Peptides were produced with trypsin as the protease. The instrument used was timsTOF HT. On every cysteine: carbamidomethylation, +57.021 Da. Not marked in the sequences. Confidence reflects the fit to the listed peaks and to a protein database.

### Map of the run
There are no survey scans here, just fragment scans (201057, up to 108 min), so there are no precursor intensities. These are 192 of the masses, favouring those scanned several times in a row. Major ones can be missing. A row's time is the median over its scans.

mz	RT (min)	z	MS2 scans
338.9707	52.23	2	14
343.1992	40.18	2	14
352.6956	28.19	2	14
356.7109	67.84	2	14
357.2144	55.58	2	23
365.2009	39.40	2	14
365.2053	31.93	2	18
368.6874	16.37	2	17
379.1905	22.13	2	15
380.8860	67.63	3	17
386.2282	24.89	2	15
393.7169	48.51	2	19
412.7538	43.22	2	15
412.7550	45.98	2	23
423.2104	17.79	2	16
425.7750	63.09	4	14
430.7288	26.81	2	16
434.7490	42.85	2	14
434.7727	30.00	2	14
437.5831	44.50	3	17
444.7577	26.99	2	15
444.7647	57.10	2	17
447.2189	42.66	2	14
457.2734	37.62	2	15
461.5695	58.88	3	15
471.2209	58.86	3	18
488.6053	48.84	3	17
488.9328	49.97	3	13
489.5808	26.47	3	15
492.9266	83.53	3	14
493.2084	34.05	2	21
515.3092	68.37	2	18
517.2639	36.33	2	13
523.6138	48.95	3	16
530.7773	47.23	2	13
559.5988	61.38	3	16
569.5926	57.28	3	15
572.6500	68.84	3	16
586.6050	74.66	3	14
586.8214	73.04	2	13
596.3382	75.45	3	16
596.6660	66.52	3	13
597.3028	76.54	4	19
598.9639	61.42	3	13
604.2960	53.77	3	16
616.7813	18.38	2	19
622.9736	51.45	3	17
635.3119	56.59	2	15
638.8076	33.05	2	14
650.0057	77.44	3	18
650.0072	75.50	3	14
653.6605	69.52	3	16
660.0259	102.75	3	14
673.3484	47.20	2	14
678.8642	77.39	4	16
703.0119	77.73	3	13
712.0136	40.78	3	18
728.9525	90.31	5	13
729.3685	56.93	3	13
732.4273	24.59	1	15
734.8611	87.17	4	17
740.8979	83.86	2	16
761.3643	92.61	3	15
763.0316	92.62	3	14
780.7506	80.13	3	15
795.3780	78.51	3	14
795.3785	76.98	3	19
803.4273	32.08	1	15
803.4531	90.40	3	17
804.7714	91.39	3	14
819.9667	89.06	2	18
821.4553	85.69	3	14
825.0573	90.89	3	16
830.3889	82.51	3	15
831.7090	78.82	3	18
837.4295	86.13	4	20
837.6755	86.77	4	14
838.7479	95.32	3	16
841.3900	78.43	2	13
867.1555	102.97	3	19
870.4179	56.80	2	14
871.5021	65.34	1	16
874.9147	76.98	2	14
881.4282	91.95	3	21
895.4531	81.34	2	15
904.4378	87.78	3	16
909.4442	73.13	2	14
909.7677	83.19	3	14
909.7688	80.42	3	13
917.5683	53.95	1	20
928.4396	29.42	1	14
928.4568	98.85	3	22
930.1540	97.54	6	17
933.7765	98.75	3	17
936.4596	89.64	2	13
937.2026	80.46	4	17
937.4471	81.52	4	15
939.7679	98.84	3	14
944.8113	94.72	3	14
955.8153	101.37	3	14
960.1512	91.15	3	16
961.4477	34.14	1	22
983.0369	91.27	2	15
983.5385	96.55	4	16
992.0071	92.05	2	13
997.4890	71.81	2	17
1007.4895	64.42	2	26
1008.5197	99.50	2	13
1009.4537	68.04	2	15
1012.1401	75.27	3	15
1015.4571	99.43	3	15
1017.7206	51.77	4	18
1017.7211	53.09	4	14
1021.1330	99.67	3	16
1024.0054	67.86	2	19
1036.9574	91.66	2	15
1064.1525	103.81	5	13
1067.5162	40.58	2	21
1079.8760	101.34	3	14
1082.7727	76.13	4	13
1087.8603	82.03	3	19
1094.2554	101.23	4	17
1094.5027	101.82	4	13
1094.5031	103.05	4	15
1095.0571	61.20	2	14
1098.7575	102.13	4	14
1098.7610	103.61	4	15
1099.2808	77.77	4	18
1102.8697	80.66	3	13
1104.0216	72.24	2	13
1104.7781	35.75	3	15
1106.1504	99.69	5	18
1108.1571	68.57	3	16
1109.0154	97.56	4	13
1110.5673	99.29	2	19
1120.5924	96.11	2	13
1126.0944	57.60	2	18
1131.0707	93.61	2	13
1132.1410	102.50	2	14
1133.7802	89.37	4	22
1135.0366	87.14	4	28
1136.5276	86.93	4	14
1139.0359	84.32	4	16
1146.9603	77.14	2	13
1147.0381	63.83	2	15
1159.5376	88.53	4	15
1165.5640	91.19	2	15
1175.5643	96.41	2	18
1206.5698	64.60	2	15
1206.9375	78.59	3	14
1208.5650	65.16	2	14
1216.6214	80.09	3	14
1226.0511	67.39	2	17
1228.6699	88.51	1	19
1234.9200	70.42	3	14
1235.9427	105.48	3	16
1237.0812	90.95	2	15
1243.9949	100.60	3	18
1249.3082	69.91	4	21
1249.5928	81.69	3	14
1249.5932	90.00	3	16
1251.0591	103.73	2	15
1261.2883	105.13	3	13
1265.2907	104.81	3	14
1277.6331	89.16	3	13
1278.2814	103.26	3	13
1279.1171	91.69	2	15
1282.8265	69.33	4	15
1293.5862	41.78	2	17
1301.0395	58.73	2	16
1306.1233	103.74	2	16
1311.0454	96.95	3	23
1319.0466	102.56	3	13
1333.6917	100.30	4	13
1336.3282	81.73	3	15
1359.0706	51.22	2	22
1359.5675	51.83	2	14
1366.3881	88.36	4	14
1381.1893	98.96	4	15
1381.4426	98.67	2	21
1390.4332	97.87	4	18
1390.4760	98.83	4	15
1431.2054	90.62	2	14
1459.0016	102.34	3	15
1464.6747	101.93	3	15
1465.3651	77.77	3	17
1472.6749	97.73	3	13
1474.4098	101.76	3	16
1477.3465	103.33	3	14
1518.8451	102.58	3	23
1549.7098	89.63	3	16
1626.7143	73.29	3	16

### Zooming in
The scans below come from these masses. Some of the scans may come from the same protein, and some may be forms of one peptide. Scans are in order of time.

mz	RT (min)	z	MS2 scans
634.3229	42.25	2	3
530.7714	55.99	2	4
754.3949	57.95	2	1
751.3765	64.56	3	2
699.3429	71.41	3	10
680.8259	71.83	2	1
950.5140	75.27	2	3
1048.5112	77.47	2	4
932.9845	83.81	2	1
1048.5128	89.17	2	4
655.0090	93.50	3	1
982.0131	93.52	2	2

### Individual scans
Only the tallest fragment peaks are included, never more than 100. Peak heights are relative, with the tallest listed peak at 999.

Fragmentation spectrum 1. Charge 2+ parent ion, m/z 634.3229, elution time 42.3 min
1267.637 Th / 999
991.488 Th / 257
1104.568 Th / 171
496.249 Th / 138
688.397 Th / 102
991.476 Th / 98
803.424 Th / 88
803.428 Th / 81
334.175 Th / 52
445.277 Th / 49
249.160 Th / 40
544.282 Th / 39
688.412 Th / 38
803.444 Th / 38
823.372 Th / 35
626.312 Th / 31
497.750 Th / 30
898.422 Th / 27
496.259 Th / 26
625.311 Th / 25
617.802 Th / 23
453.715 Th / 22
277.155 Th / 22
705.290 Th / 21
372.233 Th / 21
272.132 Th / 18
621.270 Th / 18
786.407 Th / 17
Likeliest peptide: YLGMDKDGQLK
Conf.: high
Protein: Tail fiber protein (A0AB39AI84, Pseudomonas phage Baskent_P2_ICU)
Explained peaks:
m/z 249.160: a2
m/z 277.155: b2
m/z 334.175: b3
m/z 445.277: y4
m/z 496.249: y9 2+
m/z 544.282: y10-NH3 2+
m/z 625.311: prec-H2O 2+
m/z 688.397: y6
m/z 786.407: y7-NH3
m/z 803.424: y7
m/z 823.372: b7
m/z 991.488: y9
m/z 1104.568: y10
m/z 1267.637: prec

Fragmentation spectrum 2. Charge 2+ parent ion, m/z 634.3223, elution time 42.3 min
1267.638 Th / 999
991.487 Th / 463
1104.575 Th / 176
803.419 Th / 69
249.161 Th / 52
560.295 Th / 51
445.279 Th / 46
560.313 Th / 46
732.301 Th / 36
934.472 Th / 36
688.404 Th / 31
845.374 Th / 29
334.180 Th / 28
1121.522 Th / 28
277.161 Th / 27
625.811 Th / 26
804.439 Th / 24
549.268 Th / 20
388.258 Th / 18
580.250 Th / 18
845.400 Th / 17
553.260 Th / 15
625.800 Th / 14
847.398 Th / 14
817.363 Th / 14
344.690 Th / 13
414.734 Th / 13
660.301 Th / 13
The same precursor as scan 1 and at about the same time. The peaks in common include scan 1's b3, y4, y6, y7, y9 and y10.
Likeliest peptide: YLGMDKDGQLK
Conf.: high
Protein: Tail fiber protein (A0AB39AI84, Pseudomonas phage Baskent_P2_ICU)
Explained peaks:
m/z 249.161: a2
m/z 334.180: b3
m/z 388.258: y3
m/z 445.279: y4
m/z 560.295: y5
m/z 580.250: b5
m/z 625.811: prec-NH3 2+
m/z 688.404: y6
m/z 803.419: y7
m/z 934.472: y8
m/z 991.487: y9
m/z 1104.575: y10
m/z 1121.522: b10
m/z 1267.638: prec

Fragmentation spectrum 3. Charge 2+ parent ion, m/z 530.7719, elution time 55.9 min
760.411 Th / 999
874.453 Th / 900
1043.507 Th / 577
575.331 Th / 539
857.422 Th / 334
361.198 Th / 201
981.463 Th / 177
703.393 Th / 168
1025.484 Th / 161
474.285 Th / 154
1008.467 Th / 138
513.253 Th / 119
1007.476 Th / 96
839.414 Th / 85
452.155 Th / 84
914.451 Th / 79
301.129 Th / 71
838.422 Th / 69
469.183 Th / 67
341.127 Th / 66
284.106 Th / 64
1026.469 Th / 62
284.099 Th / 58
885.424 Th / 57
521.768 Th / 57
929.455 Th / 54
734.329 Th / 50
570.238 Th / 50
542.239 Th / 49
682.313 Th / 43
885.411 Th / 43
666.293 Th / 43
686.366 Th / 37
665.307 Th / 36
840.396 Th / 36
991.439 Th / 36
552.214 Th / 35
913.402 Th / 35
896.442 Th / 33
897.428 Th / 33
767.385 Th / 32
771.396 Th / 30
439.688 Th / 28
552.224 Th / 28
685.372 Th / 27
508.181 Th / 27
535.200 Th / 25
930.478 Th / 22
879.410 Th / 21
Likeliest peptide: WNGQTIWR
Conf.: high
Protein: Tail fiber protein (A0AB39AI84, Pseudomonas phage Baskent_P2_ICU)
Explained peaks:
m/z 284.106: b2-NH3
m/z 301.129: b2
m/z 341.127: b3-NH3
m/z 361.198: y2
m/z 469.183: b4-NH3
m/z 474.285: y3
m/z 521.768: prec-H2O 2+
m/z 570.238: b5-NH3
m/z 575.331: y4
m/z 685.372: y5-H2O
m/z 686.366: y5-NH3
m/z 703.393: y5
m/z 760.411: y6
m/z 857.422: y7-NH3
m/z 874.453: y7

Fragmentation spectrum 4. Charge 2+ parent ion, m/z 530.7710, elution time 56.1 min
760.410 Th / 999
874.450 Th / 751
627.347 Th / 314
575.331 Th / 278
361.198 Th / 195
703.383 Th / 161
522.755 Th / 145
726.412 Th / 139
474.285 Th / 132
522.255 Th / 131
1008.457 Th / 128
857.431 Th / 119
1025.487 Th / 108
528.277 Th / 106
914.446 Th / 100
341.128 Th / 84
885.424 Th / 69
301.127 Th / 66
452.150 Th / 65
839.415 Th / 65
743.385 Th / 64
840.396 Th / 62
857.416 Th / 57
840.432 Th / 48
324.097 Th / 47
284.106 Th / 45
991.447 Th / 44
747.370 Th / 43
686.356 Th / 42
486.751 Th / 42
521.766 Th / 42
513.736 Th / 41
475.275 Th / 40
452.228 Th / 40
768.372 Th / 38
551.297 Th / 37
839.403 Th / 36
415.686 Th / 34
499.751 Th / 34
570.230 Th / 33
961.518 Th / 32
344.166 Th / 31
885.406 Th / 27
The same precursor as scan 3 and at about the same time. Recurring here: scan 3's b2, y2, y3, y4, y5, y6 and y7.
Likeliest peptide: WNGQTIWR
Conf.: high
Protein: Tail fiber protein (A0AB39AI84, Pseudomonas phage Baskent_P2_ICU)
Explained peaks:
m/z 284.106: b2-NH3
m/z 301.127: b2
m/z 341.128: b3-NH3
m/z 344.166: y2-NH3
m/z 361.198: y2
m/z 474.285: y3
m/z 521.766: prec-H2O 2+
m/z 522.255: prec-NH3 2+
m/z 522.755: prec-NH3 2+ iso1
m/z 570.230: b5-NH3
m/z 575.331: y4
m/z 686.356: y5-NH3
m/z 703.383: y5
m/z 743.385: y6-NH3
m/z 760.410: y6
m/z 857.431: y7-NH3
m/z 874.450: y7

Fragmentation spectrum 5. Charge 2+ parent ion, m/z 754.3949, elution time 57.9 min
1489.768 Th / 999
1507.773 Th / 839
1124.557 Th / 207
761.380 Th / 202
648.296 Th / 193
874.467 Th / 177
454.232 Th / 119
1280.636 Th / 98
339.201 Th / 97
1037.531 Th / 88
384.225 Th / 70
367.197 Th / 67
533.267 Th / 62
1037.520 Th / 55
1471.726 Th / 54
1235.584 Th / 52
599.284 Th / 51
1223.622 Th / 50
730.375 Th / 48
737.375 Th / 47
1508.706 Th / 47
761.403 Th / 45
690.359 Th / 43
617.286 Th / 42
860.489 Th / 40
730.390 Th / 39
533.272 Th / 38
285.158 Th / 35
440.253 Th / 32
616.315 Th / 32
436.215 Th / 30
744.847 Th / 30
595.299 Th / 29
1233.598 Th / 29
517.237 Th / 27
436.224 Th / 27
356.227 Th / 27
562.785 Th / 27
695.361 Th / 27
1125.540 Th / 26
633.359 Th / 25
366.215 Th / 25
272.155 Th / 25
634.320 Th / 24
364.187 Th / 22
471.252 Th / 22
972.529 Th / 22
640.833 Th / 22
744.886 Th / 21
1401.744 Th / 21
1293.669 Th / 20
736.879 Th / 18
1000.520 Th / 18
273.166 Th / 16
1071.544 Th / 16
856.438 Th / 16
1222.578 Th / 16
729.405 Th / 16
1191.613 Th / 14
Likeliest peptide: QVGVSYLIDNQSGK
Conf.: high
Explained peaks:
m/z 285.158: b3
m/z 356.227: a4
m/z 364.187: internal SYL
m/z 366.215: b4-H2O
m/z 367.197: b4-NH3
m/z 384.225: b4
m/z 454.232: b5-NH3
m/z 471.252: b5
m/z 533.267: y5
m/z 562.785: y10 2+
m/z 616.315: b6-H2O
m/z 617.286: b6-NH3
m/z 634.320: b6
m/z 640.833: y12 2+
m/z 648.296: y6
m/z 690.359: y13 2+
m/z 729.405: b7-H2O
m/z 730.375: b7-NH3
m/z 761.380: y7
m/z 856.438: y8-H2O
m/z 860.489: b8
m/z 874.467: y8
m/z 1037.531: y9
m/z 1071.544: b10-H2O
m/z 1124.557: y10
m/z 1223.622: y11
m/z 1280.636: y12
m/z 1507.773: prec

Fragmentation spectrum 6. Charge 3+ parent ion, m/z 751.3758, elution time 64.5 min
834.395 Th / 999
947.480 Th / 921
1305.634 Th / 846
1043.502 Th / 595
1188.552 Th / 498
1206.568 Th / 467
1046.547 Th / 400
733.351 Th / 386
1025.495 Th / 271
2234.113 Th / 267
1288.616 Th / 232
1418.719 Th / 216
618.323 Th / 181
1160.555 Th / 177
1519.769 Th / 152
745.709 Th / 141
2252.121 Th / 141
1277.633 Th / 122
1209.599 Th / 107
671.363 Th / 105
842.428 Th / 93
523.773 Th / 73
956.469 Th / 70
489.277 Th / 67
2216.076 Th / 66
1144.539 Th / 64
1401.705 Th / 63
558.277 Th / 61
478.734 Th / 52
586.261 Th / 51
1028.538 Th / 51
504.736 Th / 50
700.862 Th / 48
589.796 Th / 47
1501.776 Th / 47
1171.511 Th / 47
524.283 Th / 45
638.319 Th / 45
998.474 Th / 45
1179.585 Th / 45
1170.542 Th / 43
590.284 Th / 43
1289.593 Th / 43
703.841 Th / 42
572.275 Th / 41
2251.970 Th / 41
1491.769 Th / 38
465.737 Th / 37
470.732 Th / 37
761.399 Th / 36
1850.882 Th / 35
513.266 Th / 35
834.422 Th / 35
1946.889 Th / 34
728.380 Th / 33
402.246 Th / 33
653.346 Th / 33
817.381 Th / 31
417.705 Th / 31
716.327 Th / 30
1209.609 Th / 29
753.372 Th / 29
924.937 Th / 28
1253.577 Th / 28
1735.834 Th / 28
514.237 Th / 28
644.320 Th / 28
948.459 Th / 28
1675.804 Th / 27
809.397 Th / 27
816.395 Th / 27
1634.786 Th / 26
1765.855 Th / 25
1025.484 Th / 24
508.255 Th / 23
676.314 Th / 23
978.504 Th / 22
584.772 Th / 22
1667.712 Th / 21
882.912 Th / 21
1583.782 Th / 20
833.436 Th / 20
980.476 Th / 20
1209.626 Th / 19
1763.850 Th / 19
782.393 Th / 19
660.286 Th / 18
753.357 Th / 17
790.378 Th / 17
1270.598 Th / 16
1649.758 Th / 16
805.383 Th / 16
Likeliest peptide: unknown

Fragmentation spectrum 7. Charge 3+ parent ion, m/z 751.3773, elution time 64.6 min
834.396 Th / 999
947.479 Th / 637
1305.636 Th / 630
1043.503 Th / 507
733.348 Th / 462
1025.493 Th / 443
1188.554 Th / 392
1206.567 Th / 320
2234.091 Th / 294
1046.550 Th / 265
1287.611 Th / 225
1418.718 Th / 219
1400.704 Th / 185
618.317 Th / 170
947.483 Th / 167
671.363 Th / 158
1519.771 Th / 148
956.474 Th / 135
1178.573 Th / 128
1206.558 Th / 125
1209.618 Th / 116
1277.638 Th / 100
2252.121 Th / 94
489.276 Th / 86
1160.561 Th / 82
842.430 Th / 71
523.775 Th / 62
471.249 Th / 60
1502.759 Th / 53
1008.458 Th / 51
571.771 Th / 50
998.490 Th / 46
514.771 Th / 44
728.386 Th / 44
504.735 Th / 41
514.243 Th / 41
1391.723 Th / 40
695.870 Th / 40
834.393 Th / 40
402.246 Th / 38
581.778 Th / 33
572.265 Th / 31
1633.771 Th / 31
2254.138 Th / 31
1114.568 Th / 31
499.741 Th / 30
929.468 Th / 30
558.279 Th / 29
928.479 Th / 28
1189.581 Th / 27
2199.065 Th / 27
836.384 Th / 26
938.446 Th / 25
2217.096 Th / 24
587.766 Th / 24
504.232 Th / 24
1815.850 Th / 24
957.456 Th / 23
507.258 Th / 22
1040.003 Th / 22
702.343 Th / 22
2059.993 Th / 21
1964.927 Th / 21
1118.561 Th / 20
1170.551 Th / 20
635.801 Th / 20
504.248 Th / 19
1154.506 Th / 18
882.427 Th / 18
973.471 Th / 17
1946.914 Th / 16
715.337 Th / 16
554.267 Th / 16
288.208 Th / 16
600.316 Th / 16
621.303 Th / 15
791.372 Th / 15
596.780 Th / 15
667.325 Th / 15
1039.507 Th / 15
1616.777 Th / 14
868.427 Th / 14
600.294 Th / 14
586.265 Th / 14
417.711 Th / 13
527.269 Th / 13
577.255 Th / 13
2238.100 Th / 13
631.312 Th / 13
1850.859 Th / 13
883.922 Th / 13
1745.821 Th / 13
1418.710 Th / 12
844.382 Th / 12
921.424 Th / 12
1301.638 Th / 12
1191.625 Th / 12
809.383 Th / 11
Likeliest peptide: not identified

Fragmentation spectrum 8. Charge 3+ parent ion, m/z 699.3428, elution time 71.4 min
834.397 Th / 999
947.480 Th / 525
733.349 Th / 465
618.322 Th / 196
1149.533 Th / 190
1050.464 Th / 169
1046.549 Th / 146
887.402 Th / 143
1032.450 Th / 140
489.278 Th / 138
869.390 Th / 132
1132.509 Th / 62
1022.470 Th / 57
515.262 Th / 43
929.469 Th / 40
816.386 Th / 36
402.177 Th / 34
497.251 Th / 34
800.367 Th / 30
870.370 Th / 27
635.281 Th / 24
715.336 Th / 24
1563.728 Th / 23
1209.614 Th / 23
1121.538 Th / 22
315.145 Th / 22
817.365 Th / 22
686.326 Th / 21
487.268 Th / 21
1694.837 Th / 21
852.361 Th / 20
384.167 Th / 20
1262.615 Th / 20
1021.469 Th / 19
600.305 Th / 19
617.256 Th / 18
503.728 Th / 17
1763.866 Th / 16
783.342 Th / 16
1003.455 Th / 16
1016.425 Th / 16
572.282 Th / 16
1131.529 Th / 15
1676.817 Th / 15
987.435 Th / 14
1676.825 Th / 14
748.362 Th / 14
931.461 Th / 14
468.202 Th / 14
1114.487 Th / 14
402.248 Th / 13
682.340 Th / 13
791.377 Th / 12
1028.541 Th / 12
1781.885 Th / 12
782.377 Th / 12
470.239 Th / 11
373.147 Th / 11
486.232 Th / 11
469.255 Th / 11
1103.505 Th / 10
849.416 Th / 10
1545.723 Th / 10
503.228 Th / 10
Likeliest peptide: no confident match

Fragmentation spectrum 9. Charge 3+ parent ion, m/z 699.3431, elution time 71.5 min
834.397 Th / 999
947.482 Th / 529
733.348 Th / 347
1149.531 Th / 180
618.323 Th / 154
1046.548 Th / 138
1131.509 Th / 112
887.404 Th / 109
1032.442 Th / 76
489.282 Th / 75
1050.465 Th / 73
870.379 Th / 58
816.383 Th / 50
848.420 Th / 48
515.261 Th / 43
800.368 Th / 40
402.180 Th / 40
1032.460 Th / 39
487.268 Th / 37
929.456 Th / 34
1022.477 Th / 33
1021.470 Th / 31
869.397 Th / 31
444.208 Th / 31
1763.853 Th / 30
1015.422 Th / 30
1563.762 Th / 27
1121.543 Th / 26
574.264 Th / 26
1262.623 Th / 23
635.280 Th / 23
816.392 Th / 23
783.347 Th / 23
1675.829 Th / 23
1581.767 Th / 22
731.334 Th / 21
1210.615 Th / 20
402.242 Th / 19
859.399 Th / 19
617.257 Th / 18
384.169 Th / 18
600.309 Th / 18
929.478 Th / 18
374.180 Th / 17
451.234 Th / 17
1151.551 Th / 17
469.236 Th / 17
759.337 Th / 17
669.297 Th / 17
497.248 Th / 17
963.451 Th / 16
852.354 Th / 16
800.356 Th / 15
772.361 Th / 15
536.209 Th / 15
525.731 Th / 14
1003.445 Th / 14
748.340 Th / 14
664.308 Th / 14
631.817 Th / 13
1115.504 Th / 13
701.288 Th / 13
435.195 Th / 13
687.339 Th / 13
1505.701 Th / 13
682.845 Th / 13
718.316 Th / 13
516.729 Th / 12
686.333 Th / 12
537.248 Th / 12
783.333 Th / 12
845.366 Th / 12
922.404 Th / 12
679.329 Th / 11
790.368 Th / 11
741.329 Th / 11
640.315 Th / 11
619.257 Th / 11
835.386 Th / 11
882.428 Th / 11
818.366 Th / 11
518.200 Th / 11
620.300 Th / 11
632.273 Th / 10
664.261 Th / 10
Likeliest peptide: no reliable match

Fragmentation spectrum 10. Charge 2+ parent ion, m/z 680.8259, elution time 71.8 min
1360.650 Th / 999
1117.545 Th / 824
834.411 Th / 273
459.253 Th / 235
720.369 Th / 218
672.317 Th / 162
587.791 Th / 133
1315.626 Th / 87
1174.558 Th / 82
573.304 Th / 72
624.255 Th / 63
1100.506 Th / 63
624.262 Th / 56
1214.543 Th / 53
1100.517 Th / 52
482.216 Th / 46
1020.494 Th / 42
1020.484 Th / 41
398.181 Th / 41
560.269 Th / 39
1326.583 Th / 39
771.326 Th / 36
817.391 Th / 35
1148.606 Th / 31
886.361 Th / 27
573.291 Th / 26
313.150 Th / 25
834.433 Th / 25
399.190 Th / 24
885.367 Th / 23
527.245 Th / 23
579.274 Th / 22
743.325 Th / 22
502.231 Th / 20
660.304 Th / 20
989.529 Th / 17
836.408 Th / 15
Likeliest peptide: WGPWNFNPNTK
Conf.: high
Protein: Tail fiber protein (A0AB39AI84, Pseudomonas phage Baskent_P2_ICU)
Explained peaks:
m/z 313.150: internal PNT
m/z 398.181: internal PWN
m/z 459.253: y4
m/z 502.231: y8-NH3 2+
m/z 527.245: b4
m/z 573.304: y5
m/z 579.274: y10-NH3 2+
m/z 587.791: y10 2+
m/z 624.255: b5-NH3
m/z 672.317: prec-NH3 2+
m/z 720.369: y6
m/z 771.326: b6-NH3
m/z 817.391: y7-NH3
m/z 834.411: y7
m/z 885.367: b7-NH3
m/z 1020.494: y8
m/z 1100.517: y9-NH3
m/z 1117.545: y9
m/z 1174.558: y10
m/z 1214.543: b10
m/z 1360.650: prec

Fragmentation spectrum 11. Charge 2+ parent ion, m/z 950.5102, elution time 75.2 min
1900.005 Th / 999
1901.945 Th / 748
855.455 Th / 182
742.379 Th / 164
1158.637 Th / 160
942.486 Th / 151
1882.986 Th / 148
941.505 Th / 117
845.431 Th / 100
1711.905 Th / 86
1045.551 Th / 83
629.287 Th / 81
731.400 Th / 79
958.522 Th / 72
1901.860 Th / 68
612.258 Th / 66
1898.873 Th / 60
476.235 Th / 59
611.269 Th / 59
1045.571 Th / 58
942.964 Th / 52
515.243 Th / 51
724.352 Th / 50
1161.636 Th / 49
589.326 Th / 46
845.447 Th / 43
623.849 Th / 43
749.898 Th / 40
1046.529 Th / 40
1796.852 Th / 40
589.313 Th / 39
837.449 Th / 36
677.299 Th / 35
Likeliest peptide: VADQTNLLSLNAAIEAEK
Conf.: high
Explained peaks:
m/z 476.235: y4
m/z 515.243: b5
m/z 589.313: y5
m/z 611.269: b6-H2O
m/z 612.258: b6-NH3
m/z 629.287: b6
m/z 724.352: b7-H2O
m/z 731.400: y7
m/z 742.379: b7
m/z 837.449: b8-H2O
m/z 845.431: y8
m/z 855.455: b8
m/z 941.505: prec-H2O 2+
m/z 942.486: b9
m/z 958.522: y9
m/z 1045.551: y10
m/z 1158.637: y11
m/z 1711.905: y16-H2O
m/z 1900.005: prec

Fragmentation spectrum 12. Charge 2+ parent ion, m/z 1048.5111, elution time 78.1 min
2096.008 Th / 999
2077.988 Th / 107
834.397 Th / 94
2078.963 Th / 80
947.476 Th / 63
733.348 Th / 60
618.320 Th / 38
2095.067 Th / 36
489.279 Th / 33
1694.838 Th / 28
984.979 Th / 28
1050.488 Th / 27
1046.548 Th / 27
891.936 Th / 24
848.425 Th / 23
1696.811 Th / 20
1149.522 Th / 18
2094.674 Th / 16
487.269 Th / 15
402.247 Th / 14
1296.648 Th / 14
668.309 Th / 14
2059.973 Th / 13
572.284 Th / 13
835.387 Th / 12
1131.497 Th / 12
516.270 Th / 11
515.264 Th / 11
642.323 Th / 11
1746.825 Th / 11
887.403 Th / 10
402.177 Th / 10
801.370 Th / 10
Likeliest peptide: unidentified

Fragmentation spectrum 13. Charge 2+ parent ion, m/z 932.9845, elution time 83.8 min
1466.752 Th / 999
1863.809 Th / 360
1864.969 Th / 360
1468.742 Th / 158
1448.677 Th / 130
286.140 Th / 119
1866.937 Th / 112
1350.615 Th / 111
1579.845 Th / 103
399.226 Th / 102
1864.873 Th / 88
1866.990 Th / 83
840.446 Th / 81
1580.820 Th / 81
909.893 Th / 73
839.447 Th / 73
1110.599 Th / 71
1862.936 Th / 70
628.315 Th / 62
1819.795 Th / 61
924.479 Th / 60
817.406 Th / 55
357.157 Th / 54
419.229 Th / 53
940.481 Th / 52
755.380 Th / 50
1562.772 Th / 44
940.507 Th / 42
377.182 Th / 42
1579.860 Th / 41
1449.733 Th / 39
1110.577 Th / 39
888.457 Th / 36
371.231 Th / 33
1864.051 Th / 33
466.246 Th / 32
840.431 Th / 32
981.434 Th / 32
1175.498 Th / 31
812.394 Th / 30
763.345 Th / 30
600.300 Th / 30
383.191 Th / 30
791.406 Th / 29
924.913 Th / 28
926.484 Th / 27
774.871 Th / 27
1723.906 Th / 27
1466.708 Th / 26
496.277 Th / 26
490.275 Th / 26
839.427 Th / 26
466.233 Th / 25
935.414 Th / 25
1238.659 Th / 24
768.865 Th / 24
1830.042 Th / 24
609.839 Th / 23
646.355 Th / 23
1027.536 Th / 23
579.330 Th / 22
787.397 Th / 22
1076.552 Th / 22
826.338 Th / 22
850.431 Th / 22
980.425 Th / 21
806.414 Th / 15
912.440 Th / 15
Likeliest peptide: GEVIPMQGLTPYLQYR
Conf.: high
Explained peaks:
m/z 286.140: b3
m/z 371.231: a4
m/z 399.226: b4
m/z 466.246: y3
m/z 496.277: b5
m/z 579.330: y4
m/z 628.315: internal PMQGLT
m/z 755.380: b7
m/z 812.394: b8
m/z 839.447: y6
m/z 924.479: prec-NH3 2+
m/z 940.481: y7
m/z 1110.599: y9
m/z 1238.659: y10
m/z 1449.733: y12-NH3
m/z 1466.752: y12
m/z 1579.845: y13
m/z 1864.969: prec

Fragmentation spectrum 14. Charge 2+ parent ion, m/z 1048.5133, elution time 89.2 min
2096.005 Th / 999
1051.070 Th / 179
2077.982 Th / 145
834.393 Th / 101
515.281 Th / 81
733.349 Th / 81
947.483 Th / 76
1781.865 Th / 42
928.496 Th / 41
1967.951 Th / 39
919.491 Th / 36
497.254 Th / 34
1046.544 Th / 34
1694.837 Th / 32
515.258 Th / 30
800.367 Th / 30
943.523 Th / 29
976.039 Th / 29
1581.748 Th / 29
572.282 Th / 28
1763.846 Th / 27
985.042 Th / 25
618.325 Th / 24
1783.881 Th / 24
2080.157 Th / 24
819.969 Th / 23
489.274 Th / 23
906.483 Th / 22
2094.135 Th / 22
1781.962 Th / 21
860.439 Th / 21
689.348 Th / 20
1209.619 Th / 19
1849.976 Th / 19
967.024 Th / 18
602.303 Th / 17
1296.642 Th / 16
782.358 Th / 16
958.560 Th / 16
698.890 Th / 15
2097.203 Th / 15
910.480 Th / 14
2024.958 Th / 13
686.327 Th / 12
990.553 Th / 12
Likeliest peptide: unidentified

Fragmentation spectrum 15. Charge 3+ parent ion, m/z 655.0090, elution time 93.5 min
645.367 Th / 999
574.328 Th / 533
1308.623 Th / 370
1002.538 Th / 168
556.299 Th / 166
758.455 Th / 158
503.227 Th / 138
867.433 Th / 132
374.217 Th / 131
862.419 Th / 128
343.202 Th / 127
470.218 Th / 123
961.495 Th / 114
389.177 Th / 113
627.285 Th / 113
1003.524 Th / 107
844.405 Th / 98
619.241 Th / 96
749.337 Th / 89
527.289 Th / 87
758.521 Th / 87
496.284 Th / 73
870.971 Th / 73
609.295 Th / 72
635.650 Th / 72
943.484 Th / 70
Likeliest peptide: ATYNADLLVDEIASLQAR
Conf.: fairly high
Explained peaks:
m/z 374.217: y3
m/z 503.227: b5-H2O
m/z 574.328: y5
m/z 619.241: b6-NH3
m/z 645.367: y6
m/z 749.337: b7
m/z 758.455: y7
m/z 844.405: b8-H2O
m/z 862.419: b8
m/z 943.484: b9-H2O
m/z 961.495: b9
m/z 1002.538: y9

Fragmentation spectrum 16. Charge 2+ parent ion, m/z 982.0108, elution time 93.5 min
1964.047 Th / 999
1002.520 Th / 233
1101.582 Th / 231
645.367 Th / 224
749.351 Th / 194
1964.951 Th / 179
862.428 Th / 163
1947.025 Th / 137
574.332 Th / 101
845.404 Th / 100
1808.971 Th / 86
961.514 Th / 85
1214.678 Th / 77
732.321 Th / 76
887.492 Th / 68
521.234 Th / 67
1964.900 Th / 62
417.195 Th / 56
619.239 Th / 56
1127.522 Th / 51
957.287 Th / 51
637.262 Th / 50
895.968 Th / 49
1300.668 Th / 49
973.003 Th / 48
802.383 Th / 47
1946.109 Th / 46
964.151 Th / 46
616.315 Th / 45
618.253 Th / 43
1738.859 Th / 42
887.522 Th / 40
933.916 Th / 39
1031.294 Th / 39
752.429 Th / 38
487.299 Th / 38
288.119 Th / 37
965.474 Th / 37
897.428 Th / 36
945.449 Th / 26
Same neutral mass as scan 15, at another charge and at about the same time. Shared peaks include scan 15's b7, b8, b9, y5, y6 and y9.
Likeliest peptide: ATYNADLLVDEIASLQAR
Conf.: high
Explained peaks:
m/z 487.299: y4
m/z 521.234: b5
m/z 574.332: y5
m/z 618.253: b6-H2O
m/z 619.239: b6-NH3
m/z 645.367: y6
m/z 732.321: b7-NH3
m/z 749.351: b7
m/z 845.404: b8-NH3
m/z 862.428: b8
m/z 887.492: y8
m/z 895.968: y16 2+
m/z 961.514: b9
m/z 973.003: prec-H2O 2+
m/z 1002.520: y9
m/z 1101.582: y10
m/z 1214.678: y11

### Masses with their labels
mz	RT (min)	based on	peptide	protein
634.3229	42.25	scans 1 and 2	YLGMDKDGQLK	Tail fiber protein (A0AB39AI84)
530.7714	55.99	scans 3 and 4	WNGQTIWR	Tail fiber protein (A0AB39AI84)
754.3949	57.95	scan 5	QVGVSYLIDNQSGK	-
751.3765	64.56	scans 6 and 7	unlabelled	-
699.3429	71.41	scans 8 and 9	unlabelled	-
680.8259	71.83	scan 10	WGPWNFNPNTK	Tail fiber protein (A0AB39AI84)
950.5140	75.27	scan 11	VADQTNLLSLNAAIEAEK	-
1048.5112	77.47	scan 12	unlabelled	-
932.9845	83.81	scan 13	GEVIPMQGLTPYLQYR	-
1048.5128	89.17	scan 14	unlabelled	-
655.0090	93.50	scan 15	ATYNADLLVDEIASLQAR	-
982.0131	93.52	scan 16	ATYNADLLVDEIASLQAR	-

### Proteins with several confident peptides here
- Scans 1, 2, 3, 4 and 10: 3 peptides of Tail fiber protein (A0AB39AI84, Pseudomonas phage Baskent_P2_ICU). These scans cover residues 609-619, 657-667 and 772-779 of its 964 residues.